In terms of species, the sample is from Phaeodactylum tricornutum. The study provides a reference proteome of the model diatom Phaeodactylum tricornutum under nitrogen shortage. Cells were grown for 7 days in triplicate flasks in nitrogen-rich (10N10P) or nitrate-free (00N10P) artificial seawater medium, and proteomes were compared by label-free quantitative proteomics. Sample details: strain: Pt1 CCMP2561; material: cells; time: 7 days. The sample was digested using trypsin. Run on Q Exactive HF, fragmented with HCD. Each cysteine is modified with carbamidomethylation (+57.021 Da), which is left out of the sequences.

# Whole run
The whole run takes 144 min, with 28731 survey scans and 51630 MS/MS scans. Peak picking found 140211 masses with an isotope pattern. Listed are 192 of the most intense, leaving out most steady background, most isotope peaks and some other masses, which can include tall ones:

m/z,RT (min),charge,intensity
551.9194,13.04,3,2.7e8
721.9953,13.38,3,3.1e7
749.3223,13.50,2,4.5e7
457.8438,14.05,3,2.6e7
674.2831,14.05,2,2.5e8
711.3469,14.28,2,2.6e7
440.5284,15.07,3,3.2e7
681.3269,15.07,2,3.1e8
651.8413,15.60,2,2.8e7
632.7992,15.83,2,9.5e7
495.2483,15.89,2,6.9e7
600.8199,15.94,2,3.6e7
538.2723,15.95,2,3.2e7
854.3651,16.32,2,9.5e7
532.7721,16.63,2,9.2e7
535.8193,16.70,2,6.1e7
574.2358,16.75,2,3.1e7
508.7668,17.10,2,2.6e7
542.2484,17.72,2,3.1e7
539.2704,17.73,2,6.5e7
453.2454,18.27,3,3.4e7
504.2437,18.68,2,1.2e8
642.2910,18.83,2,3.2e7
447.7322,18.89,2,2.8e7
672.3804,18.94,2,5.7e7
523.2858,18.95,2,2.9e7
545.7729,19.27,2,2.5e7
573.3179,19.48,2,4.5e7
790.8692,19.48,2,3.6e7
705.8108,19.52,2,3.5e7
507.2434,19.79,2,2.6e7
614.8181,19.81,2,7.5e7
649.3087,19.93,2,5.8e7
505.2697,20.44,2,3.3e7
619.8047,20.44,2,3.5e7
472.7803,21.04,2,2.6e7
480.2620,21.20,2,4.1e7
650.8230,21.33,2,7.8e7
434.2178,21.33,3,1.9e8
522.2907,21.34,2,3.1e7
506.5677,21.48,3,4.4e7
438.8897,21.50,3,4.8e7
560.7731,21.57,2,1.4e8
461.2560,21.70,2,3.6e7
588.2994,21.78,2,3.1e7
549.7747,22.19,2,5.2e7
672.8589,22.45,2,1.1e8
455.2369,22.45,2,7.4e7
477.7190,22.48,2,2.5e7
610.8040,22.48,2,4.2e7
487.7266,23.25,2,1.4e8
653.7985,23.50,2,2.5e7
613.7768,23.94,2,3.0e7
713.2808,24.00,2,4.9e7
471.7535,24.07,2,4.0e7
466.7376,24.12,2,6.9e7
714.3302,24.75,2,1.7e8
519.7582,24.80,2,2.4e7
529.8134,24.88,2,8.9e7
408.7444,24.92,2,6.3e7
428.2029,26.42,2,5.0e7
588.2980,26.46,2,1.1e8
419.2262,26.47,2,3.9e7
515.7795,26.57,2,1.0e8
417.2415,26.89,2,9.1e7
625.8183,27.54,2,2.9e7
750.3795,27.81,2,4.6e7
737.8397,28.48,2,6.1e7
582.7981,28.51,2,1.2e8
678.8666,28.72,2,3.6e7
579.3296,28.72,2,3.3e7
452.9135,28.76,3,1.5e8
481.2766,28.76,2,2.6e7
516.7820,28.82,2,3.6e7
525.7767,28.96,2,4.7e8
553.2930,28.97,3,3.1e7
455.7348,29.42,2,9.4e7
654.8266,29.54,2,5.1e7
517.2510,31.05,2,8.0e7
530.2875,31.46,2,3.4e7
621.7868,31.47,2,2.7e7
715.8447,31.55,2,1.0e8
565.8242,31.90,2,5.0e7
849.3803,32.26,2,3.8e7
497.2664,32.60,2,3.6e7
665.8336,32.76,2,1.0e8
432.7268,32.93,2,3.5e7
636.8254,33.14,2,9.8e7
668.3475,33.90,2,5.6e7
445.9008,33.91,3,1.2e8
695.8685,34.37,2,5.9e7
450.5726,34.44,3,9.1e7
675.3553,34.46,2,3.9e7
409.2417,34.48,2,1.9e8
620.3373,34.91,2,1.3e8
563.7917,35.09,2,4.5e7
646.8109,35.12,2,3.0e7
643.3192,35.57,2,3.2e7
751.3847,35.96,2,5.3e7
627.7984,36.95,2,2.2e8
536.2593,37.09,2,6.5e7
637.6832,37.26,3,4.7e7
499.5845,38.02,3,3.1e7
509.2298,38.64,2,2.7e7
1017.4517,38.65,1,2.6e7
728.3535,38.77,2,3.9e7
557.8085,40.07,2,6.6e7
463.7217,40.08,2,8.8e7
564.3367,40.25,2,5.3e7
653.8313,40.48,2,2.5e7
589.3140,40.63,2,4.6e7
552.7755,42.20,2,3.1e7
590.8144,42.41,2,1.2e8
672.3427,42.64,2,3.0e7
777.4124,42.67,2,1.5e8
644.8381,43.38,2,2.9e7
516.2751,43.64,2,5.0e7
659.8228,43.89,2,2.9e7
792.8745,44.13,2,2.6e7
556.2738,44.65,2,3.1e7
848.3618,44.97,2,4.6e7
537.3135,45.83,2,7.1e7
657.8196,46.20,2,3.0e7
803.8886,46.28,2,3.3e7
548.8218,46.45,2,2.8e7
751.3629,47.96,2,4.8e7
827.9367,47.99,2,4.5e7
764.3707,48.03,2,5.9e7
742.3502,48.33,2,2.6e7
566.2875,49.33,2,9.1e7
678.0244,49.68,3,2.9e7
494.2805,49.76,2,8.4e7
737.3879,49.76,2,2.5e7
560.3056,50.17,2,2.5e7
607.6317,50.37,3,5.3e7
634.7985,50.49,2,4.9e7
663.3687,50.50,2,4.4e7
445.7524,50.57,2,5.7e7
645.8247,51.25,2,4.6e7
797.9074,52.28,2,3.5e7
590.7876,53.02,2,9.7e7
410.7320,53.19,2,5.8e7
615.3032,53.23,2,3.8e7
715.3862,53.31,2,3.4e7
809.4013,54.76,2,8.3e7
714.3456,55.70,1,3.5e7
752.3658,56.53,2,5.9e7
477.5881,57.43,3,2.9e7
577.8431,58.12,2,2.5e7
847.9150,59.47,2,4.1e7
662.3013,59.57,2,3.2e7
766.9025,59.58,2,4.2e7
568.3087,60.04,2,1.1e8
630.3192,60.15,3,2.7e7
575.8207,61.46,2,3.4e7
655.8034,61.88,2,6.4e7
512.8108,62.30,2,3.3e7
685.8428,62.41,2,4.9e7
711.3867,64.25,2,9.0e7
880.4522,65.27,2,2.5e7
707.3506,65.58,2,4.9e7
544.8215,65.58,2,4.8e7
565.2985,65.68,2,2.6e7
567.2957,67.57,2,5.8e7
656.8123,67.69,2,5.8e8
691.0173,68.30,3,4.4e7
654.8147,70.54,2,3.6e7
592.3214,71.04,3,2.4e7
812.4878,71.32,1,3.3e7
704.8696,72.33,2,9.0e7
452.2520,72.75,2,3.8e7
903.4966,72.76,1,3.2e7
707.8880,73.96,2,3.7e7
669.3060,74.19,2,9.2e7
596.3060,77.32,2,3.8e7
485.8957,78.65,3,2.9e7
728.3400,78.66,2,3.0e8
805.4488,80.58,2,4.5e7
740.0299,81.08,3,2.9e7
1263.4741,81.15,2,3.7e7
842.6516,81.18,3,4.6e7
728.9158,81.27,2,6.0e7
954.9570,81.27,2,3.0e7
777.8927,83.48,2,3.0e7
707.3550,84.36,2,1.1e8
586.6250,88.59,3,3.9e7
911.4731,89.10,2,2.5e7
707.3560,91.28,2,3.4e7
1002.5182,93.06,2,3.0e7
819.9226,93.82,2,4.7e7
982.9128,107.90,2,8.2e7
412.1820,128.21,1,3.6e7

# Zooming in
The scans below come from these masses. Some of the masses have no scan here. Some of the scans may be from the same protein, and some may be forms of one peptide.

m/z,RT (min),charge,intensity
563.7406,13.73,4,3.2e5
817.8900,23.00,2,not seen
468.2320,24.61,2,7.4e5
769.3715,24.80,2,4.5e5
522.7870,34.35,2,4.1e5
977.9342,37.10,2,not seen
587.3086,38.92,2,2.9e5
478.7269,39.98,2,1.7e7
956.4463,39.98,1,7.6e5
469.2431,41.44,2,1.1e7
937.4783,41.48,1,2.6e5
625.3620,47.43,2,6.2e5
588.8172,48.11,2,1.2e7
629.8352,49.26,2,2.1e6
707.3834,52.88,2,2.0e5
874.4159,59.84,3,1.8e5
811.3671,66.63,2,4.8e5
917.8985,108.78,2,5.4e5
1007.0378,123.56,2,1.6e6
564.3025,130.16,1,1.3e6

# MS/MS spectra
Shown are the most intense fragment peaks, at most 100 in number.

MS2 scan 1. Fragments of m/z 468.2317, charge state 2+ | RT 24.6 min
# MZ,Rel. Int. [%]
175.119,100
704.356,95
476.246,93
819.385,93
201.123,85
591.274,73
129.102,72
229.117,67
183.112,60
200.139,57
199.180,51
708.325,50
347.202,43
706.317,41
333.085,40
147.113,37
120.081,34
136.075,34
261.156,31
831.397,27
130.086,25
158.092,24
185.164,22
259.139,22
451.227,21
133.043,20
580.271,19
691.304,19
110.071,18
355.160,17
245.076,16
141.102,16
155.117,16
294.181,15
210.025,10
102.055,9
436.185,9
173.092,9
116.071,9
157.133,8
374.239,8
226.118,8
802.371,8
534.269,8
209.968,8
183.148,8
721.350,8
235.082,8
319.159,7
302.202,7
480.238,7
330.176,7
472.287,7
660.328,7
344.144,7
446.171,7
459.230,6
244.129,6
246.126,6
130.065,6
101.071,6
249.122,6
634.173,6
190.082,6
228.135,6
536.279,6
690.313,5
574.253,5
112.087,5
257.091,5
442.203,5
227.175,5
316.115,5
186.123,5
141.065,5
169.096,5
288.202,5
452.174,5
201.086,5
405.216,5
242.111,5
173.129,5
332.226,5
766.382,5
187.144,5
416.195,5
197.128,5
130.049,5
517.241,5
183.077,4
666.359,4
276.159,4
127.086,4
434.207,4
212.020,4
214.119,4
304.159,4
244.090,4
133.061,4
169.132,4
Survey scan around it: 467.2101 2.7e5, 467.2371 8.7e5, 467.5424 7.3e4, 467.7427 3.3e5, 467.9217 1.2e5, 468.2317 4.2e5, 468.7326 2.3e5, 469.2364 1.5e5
Peak annotations: 101.07 (imm. Q) | 102.06 (imm. E) | 112.09 (imm. R-NH3) | 120.08 (imm. F) | 158.09 (y1-NH3) | 175.12 (y1) | 200.14 (a2) | 228.14 (b2) | 304.16 (y2) | 434.21 (y3-NH3) | 451.23 (y3) | 459.23 (precursor-H2O^2) | 580.27 (y4) | 690.31 (y5-H2O) | 691.30 (y5-NH3) | 708.33 (y5)
Candidates:
1. NLQEFER [98%]

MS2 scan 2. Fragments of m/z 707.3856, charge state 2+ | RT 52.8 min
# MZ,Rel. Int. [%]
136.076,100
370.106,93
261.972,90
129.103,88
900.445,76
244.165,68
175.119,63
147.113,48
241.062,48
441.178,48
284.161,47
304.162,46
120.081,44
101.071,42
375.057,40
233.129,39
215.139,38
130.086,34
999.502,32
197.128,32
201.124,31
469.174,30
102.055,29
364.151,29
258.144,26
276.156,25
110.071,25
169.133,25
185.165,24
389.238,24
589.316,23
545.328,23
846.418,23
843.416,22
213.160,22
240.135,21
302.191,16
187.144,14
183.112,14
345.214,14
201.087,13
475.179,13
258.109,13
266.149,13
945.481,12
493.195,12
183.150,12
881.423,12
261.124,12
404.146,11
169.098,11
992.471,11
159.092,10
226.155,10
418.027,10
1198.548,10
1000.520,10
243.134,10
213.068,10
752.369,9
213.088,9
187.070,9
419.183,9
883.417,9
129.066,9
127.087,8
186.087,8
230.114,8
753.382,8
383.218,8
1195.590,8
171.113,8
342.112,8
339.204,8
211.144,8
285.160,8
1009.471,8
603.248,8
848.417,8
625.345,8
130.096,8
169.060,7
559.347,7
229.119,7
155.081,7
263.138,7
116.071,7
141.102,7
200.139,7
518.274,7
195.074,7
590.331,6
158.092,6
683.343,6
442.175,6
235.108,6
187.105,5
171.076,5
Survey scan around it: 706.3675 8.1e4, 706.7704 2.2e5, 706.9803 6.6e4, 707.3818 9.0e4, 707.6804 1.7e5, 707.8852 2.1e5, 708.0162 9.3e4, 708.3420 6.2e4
Peak annotations: 102.06 (imm. E) | 158.09 (y1-NH3) | 175.12 (y1) | 183.11 (b2-H2O) | 201.12 (b2) | 284.16 (b3-H2O) | 304.16 (y2) | 419.18 (y3) | 843.42 (y7) | 883.42 (y8-NH3) | 900.45 (y8) | 999.50 (y9)
Candidates:
1. LSTLVGPVVEDER [99%]

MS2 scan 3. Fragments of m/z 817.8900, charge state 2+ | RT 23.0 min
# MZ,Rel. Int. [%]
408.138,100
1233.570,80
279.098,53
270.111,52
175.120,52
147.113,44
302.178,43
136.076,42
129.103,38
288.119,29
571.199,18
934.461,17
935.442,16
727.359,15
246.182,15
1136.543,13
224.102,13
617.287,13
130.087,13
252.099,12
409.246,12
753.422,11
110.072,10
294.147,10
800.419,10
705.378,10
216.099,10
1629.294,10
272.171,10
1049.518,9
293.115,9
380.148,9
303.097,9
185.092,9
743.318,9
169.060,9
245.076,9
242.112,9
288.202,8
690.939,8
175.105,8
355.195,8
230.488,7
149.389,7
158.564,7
Peak annotations: 169.06 (b2-H2O) | 175.12 (y1) | 270.11 (b3-H2O) | 288.12 (b3) | 288.20 (y2) | 617.29 (y11^2) | 705.38 (y6) | 934.46 (y8) | 1233.57 (y11)
Candidates:
1. EGTLPSDNDTTTNIR with an M+1 precursor [90%]

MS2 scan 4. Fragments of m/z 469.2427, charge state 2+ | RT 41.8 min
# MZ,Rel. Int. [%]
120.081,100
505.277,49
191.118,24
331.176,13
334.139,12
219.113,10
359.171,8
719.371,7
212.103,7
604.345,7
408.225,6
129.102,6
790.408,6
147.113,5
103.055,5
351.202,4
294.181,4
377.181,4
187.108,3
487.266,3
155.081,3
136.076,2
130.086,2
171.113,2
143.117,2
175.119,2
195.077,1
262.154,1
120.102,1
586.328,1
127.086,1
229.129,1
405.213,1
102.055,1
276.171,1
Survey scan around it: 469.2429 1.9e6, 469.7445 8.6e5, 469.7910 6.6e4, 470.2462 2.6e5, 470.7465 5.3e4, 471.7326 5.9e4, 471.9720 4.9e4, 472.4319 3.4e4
Peak annotations: 120.08 (imm. F) | 127.09 (int PG-CO) | 129.10 (y1-H2O) | 130.09 (y1-NH3) | 147.11 (y1) | 155.08 (int PG) | 191.12 (a2) | 212.10 (int PGG) | 219.11 (b2) | 276.17 (y2-H2O) | 294.18 (y2) | 334.14 (b3) | 351.20 (y3) | 359.17 (int PGGF) | 408.23 (y4) | 505.28 (y5) | 604.35 (y6) | 719.37 (y7) | 790.41 (y8)
Candidates:
1. FADVPGGFK [99%]

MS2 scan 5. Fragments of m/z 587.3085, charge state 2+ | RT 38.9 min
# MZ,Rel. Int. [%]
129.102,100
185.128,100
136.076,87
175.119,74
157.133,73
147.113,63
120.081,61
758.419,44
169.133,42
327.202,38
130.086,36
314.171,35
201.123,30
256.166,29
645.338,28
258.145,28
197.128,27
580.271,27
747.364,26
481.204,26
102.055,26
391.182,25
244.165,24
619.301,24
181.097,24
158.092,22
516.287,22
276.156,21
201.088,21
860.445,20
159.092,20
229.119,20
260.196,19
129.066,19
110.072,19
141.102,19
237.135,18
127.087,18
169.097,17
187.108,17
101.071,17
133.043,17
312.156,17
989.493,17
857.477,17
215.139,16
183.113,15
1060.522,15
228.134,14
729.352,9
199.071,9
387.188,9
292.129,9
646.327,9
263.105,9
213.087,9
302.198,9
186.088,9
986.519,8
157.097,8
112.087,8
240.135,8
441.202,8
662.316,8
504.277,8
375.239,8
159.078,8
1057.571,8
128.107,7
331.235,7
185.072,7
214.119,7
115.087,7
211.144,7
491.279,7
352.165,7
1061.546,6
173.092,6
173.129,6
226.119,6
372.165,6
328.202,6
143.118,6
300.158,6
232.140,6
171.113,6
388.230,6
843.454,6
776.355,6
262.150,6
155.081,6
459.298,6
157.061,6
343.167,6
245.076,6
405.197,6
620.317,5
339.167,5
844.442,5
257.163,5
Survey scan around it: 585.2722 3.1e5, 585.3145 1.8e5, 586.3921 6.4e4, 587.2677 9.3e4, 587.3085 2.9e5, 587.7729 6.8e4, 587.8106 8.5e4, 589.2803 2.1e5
Peak annotations: 101.07 (imm. Q) | 102.06 (imm. E) | 112.09 (imm. R-NH3) | 157.13 (a2) | 158.09 (y1-NH3) | 175.12 (y1) | 185.13 (b2) | 262.15 (y2) | 314.17 (b3) | 375.24 (y3) | 504.28 (y4) | 619.30 (y5) | 729.35 (y6-H2O) | 747.36 (y6) | 860.45 (y7) | 989.49 (y8) | 1060.52 (y9)
Candidates:
1. LAEIQDELSR [99%]
Probable second peptide in the scan: VHDEVM(ox)SGLNAWEEK (3+, m/z 587.27): 147.11 (y1) | 237.14 (b2) | 276.16 (y2) | 405.20 (y3) | 481.20 (b4) | 580.27 (b5) | 662.32 (y5) | 776.36 (y6)

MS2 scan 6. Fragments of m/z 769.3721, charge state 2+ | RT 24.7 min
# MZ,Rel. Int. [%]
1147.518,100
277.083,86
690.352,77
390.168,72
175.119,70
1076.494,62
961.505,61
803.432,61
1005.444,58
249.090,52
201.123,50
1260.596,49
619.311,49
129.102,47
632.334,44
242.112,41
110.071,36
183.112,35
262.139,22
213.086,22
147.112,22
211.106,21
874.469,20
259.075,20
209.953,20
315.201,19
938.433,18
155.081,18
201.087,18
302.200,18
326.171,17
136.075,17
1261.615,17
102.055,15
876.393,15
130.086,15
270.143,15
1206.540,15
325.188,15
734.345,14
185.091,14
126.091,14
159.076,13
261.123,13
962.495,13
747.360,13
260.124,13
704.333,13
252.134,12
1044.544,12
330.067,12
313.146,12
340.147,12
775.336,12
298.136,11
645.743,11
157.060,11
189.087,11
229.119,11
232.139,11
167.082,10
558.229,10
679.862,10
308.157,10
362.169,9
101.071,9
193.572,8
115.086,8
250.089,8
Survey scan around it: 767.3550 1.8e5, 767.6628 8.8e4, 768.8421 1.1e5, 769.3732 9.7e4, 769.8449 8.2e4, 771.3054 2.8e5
Peak annotations: 102.06 (a1) | 175.12 (y1) | 201.12 (a2) | 211.11 (b2-H2O) | 229.12 (b2) | 242.11 (int TAS-H2O) | 260.12 (int TAS) | 340.15 (b3-H2O) | 558.23 (b5-H2O) | 619.31 (y6) | 690.35 (y7) | 803.43 (y8) | 874.47 (y9) | 961.51 (y10) | 1044.54 (y11-CH4SO)
Candidates:
1. EVEAM(ox)SAIATASANR with an M+1 precursor [99%]

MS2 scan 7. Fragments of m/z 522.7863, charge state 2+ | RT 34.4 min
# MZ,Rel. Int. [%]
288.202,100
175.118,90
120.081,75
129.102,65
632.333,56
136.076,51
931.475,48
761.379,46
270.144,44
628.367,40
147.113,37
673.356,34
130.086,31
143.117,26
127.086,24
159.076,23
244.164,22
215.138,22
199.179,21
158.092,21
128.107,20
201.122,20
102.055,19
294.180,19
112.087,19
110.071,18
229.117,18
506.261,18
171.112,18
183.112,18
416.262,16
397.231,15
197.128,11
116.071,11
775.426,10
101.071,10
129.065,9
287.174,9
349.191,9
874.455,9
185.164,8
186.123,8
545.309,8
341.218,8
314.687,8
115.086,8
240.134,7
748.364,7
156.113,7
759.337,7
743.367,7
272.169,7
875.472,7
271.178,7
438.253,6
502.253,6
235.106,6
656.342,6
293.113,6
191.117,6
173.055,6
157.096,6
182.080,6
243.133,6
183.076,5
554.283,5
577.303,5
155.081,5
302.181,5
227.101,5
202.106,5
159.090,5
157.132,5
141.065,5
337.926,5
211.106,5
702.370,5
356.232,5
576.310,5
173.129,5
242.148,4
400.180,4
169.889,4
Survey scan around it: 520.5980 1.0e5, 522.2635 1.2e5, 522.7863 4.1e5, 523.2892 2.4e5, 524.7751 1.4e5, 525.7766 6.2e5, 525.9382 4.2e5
Peak annotations: 101.07 (imm. Q) | 102.06 (imm. E) | 112.09 (imm. R-NH3) | 143.12 (a2) | 158.09 (y1-NH3) | 171.11 (b2) | 175.12 (y1) | 271.18 (y2-NH3) | 288.20 (y2) | 416.26 (y3) | 545.31 (y4) | 632.33 (y5) | 743.37 (y6-H2O) | 761.38 (y6) | 874.46 (y7) | 931.48 (y8)
Candidates:
1. LGLESEQLR [99%]

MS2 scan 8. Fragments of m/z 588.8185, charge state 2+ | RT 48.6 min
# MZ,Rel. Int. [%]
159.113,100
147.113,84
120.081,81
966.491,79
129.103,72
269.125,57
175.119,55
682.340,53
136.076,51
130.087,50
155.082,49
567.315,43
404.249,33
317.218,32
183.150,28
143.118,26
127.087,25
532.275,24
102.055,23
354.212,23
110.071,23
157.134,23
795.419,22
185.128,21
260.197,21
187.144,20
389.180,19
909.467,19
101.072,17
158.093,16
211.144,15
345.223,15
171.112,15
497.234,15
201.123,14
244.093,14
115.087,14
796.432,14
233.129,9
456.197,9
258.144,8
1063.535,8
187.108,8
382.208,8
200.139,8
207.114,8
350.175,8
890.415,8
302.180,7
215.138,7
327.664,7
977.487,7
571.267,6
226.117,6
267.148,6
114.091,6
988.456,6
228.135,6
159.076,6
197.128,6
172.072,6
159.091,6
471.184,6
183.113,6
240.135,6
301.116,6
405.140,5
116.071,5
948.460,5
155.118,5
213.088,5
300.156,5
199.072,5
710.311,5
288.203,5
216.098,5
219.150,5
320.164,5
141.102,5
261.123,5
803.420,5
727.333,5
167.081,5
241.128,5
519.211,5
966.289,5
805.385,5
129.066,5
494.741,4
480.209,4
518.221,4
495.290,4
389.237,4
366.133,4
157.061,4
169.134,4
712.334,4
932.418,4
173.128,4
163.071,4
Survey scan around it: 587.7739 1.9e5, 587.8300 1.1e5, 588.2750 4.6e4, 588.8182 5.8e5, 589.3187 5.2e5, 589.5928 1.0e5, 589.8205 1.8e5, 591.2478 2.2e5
Peak annotations: 129.10 (y1-H2O) | 130.09 (y1-NH3) | 136.08 (imm. Y) | 147.11 (y1) | 183.15 (a2) | 211.14 (b2) | 240.14 (int SGL-H2O) | 258.14 (int SGL) | 260.20 (y2) | 269.13 (int PGN) | 317.22 (y3) | 354.21 (a4) | 382.21 (b4) | 404.25 (y4) | 495.29 (b5) | 497.23 (int PGNID) | 532.28 (y10^2) | 567.32 (y5) | 682.34 (y6) | 795.42 (y7) | 909.47 (y8) | 966.49 (y9) | 1063.54 (y10)
Candidates:
1. LPGNIDYSGLK [99%]

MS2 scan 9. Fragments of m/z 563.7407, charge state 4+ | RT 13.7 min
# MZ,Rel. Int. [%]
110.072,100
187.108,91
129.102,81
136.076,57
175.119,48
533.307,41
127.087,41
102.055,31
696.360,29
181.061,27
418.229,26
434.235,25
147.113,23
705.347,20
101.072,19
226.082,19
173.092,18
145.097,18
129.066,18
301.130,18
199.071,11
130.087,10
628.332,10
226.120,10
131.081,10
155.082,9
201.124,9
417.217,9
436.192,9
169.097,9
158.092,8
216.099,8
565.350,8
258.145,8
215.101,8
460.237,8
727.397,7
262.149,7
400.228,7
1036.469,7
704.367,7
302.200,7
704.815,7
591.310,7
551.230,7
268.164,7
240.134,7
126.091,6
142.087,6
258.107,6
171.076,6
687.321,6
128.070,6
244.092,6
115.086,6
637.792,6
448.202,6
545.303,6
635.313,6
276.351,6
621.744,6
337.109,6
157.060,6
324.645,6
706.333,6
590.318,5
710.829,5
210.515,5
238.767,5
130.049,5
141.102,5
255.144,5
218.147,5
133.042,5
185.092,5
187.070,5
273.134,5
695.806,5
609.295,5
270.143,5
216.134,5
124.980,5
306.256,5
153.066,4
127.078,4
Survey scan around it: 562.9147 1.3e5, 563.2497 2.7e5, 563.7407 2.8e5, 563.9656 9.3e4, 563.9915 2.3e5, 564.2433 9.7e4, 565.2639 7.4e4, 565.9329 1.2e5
Peak annotations: 101.07 (imm. Q) | 102.06 (a1) | 110.07 (imm. H) | 133.04 (imm. C(cam)) | 136.08 (imm. Y) | 158.09 (y1-NH3) | 175.12 (y1) | 216.10 (a2) | 226.08 (b2-H2O) | 244.09 (b2) | 417.22 (y7^2) | 434.24 (y4) | 533.31 (y5) | 637.79 (y11-NH3^2) | 696.36 (y6) | 710.83 (y12^2)
Candidates:
1. ENQCYHEQESNHYVSTAR [90%]

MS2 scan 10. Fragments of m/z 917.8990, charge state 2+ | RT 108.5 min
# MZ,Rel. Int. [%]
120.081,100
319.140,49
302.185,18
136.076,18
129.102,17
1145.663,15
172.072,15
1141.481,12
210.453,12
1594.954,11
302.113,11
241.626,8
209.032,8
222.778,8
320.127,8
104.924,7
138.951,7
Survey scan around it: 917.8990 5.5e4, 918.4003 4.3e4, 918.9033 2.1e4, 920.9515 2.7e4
Peak annotations: 120.08 (imm. F) | 129.10 (y1-H2O) | 172.07 (b2) | 302.11 (b3-NH3) | 319.14 (b3) | 320.13 (int DFG) | 1141.48 (y10)
Candidates:
1. NGFIDFGWDSFDDATK [60%]

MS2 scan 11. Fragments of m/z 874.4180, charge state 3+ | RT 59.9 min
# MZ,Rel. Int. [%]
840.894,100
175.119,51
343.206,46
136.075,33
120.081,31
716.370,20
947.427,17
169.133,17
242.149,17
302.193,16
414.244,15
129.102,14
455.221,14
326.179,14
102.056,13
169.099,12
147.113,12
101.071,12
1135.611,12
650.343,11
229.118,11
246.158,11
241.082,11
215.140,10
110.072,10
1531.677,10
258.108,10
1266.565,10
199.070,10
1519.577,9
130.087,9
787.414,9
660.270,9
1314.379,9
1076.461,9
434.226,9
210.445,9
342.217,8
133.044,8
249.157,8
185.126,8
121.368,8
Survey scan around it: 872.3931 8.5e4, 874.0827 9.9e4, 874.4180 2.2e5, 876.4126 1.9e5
Peak annotations: 101.07 (imm. Q) | 102.06 (imm. E) | 120.08 (imm. F) | 133.04 (imm. C(cam)) | 175.12 (y1) | 242.15 (b2) | 246.16 (y2) | 326.18 (y3-NH3) | 343.21 (y3) | 414.24 (y4) | 455.22 (b5-H2O) | 716.37 (y7) | 787.41 (y8) | 947.43 (y9) | 1076.46 (y10)
Candidates:
1. LQSSGLFVQEPVEEECASNTAPAR with an M+2 precursor [90%]

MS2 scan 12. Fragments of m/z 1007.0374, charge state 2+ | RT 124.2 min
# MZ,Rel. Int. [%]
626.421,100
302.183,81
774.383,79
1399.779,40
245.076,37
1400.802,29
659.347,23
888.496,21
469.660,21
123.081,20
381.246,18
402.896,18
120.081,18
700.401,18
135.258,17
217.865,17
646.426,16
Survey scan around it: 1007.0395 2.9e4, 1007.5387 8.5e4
Peak annotations: 120.08 (imm. F) | 245.08 (b2) | 626.42 (y6) | 700.40 (y13^2) | 1399.78 (y13)
Candidates:
1. DELGAQPPLGFFDPLGLVK [60%]

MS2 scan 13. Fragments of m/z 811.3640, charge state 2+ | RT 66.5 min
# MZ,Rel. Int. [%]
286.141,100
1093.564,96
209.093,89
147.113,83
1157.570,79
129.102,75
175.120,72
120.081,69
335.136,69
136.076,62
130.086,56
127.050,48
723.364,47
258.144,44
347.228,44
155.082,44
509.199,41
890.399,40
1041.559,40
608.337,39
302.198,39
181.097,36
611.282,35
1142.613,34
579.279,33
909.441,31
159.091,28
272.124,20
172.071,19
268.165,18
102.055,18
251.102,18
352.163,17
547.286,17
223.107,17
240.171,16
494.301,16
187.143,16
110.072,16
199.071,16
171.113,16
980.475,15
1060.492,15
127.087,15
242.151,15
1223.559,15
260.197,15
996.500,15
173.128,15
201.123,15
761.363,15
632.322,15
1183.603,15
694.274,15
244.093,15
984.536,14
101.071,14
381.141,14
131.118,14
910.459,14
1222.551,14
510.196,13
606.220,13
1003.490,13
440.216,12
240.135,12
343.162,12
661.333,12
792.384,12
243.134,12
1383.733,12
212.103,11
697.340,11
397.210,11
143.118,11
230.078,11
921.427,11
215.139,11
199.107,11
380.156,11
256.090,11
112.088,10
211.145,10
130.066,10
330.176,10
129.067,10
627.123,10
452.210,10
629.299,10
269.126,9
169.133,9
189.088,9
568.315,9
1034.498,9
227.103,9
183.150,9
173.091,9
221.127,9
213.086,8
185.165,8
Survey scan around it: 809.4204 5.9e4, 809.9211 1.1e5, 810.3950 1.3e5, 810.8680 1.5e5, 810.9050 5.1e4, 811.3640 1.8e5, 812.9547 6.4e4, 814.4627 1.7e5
Peak annotations: 102.06 (a1) | 120.08 (imm. F) | 129.10 (y1-H2O) | 130.09 (y1-NH3) | 147.11 (y1) | 159.09 (imm. W) | 199.11 (a2) | 209.09 (b2-H2O) | 227.10 (b2) | 260.20 (y2) | 269.13 (int PGN) | 347.23 (y3) | 380.16 (b4-H2O) | 381.14 (b4-NH3) | 494.30 (y4) | 509.20 (b5-H2O) | 608.34 (y5) | 694.27 (b7-H2O) | 723.36 (y6) | 909.44 (y7) | 980.48 (y8) | 1223.56 (y10)
Candidates:
1. EPGNENAWDNFSIK with an M+1 precursor [98%]

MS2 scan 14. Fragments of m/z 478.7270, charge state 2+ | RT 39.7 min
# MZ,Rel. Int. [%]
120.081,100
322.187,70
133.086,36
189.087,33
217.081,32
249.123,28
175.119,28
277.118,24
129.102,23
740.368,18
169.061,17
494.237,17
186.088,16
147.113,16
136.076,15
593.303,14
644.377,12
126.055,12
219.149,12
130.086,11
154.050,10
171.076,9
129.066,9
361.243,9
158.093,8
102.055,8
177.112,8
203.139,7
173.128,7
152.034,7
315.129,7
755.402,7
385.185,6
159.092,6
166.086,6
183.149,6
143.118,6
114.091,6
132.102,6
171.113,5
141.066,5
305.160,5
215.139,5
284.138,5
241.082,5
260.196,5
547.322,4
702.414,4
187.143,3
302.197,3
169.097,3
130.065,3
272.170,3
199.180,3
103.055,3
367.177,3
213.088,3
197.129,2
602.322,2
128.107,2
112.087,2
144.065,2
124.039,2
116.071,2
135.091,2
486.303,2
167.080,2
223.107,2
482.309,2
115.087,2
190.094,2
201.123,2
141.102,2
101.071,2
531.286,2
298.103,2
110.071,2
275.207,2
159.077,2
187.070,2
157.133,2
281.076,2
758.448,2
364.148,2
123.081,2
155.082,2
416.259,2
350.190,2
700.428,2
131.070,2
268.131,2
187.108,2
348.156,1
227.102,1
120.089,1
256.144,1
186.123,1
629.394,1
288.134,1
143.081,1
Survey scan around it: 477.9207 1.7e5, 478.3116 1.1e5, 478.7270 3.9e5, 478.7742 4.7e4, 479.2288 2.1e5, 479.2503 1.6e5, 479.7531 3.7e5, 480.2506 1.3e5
Peak annotations: 102.06 (imm. E) | 112.09 (imm. R-NH3) | 120.08 (imm. F) | 158.09 (y1-NH3) | 175.12 (y1) | 189.09 (a2) | 217.08 (b2) | 305.16 (y2-NH3) | 322.19 (y2) | 364.15 (b3) | 494.24 (y4) | 593.30 (y5) | 740.37 (y6)
Candidates:
1. SEFVGDFR [98%]

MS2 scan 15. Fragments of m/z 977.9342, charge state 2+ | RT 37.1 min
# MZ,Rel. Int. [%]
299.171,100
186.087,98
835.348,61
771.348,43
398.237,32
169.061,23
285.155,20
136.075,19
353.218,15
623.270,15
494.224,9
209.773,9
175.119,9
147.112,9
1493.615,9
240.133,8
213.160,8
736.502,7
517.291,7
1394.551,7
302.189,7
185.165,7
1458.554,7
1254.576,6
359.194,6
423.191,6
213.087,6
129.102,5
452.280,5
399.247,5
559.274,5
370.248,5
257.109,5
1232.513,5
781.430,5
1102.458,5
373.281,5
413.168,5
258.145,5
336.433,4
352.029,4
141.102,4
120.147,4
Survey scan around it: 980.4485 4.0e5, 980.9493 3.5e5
Peak annotations: 129.10 (y1-H2O) | 136.08 (imm. Y) | 147.11 (y1) | 169.06 (b2-NH3) | 185.17 (int LV-CO) | 186.09 (b2) | 213.09 (int DP) | 213.16 (int LV) | 258.15 (y2-H2O) | 299.17 (b3) | 359.19 (y3-CH4SO) | 398.24 (b4) | 413.17 (int PDEA) | 423.19 (y3) | 494.22 (y4) | 559.27 (y5-CH4SO) | 623.27 (y5) | 771.35 (y7-CH4SO) | 835.35 (y7) | 1102.46 (y10-CH4SO) | 1394.55 (y12-CH4SO) | 1458.55 (y12) | 1493.62 (y13-CH4SO)
Candidates:
1. GQLVVYEESDPDEAM(ox)EK [99%]

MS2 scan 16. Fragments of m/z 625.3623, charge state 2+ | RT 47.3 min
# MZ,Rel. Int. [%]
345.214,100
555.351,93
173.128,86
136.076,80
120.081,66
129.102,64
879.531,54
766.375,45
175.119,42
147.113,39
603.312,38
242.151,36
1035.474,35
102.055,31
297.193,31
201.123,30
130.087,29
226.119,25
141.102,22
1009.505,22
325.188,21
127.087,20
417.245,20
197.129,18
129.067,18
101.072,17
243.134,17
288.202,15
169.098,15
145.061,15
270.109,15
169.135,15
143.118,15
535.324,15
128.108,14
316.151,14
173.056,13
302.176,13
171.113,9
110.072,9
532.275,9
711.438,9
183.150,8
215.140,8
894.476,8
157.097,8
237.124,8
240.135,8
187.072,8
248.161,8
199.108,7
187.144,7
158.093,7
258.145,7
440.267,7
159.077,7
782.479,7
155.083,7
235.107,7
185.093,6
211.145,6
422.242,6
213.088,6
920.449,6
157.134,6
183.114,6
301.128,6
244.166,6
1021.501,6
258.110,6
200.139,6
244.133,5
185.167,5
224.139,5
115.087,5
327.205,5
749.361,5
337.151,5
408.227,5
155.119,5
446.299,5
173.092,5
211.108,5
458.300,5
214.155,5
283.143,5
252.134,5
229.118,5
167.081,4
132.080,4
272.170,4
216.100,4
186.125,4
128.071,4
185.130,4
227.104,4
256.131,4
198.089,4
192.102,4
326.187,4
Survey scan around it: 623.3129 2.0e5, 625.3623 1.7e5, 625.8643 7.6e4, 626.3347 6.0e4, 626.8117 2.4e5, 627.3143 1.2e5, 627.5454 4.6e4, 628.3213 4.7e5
Peak annotations: 101.07 (a2) | 102.06 (imm. E) | 129.07 (b2) | 129.10 (y1-H2O) | 130.09 (y1-NH3) | 147.11 (y1) | 214.16 (a3) | 224.14 (b3-H2O) | 226.12 (int PAG) | 242.15 (b3) | 248.16 (y2) | 325.19 (int PAGV) | 327.21 (y3-H2O) | 345.21 (y3) | 422.24 (int PAGVP) | 440.27 (y9^2) | 458.30 (y4) | 535.32 (int PAGVPL) | 555.35 (y5) | 711.44 (y7) | 782.48 (y8) | 879.53 (y9)
Candidates:
1. GAIEPAGVPLPTK [99%]

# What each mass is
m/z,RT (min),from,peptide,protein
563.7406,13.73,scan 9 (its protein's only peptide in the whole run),ENQCYHEQESNHYVSTAR,DOMON domain-containing protein (B5Y4T1) (rests on one peptide)
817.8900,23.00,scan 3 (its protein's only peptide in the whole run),EGTLPSDNDTTTNIR with an M+1 precursor,DOMON domain-containing protein (B5Y4T1) (rests on one peptide)
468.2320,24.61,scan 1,NLQEFER,PCI domain-containing protein (A0A8J9TBQ1)
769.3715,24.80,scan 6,EVEAM(ox)SAIATASANR with an M+1 precursor,PCI domain-containing protein (A0A8J9TBQ1)
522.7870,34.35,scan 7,LGLESEQLR,Uncharacterized protein (B7G6H1)
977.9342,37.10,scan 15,GQLVVYEESDPDEAM(ox)EK,PCI domain-containing protein (A0A8J9TBQ1)
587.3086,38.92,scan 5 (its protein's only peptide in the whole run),LAEIQDELSR,PUB domain-containing protein (B7FNV1) (rests on one peptide)
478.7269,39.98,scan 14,SEFVGDFR,Protein fucoxanthin chlorophyll a/c protein (A0A8J9X892)
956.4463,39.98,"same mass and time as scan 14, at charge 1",SEFVGDFR,Protein fucoxanthin chlorophyll a/c protein (A0A8J9X892)
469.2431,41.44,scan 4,FADVPGGFK,Protein fucoxanthin chlorophyll a/c protein (A0A8J9X892)
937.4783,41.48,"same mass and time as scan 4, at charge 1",FADVPGGFK,Protein fucoxanthin chlorophyll a/c protein (A0A8J9X892)
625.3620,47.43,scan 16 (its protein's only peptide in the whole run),GAIEPAGVPLPTK,Uncharacterized protein (A0A8J9SEJ9) (rests on one peptide)
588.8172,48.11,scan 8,LPGNIDYSGLK,Protein fucoxanthin chlorophyll a/c protein (A0A8J9X892)
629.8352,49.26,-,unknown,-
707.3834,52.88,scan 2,LSTLVGPVVEDER,Uncharacterized protein (B7G6H1)
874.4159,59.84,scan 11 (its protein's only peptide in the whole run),LQSSGLFVQEPVEEECASNTAPAR with an M+2 precursor,HY2 (rests on one peptide)
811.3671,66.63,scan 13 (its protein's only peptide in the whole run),EPGNENAWDNFSIK with an M+1 precursor,Uncharacterized protein (B7GA54) (rests on one peptide)
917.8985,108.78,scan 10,NGFIDFGWDSFDDATK (uncertain),"Protein fucoxanthin chlorophyll a/c protein (A0A8J9X892), if the peptide is right"
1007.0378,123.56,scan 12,DELGAQPPLGFFDPLGLVK (uncertain),"Protein fucoxanthin chlorophyll a/c protein (A0A8J9X892), if the peptide is right"
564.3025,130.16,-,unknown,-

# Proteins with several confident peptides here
- Scans 1, 6 and 15: 3 peptides of PCI domain-containing protein (PTTT1_LOCUS39520, A0A8J9TBQ1). These scans cover residues 18-39 and 118-134 of its 161 residues.
- Scans 2 and 7: 2 peptides of Uncharacterized protein (PHATRDRAFT_48245, B7G6H1). These scans cover residues 67-75 and 904-916 of its 1007 residues.
- Scans 3 and 9: 2 peptides of DOMON domain-containing protein (PHATR_33260, B5Y4T1). These scans cover residues 36-50 and 77-94 of its 435 residues.
- Scans 4, 8 and 14: 3 peptides of Protein fucoxanthin chlorophyll a/c protein (PTTT1_LOCUS50574, A0A8J9X892). These scans cover residues 91-110 and 142-149 of its 200 residues. Scans 10 and 12 may belong here too.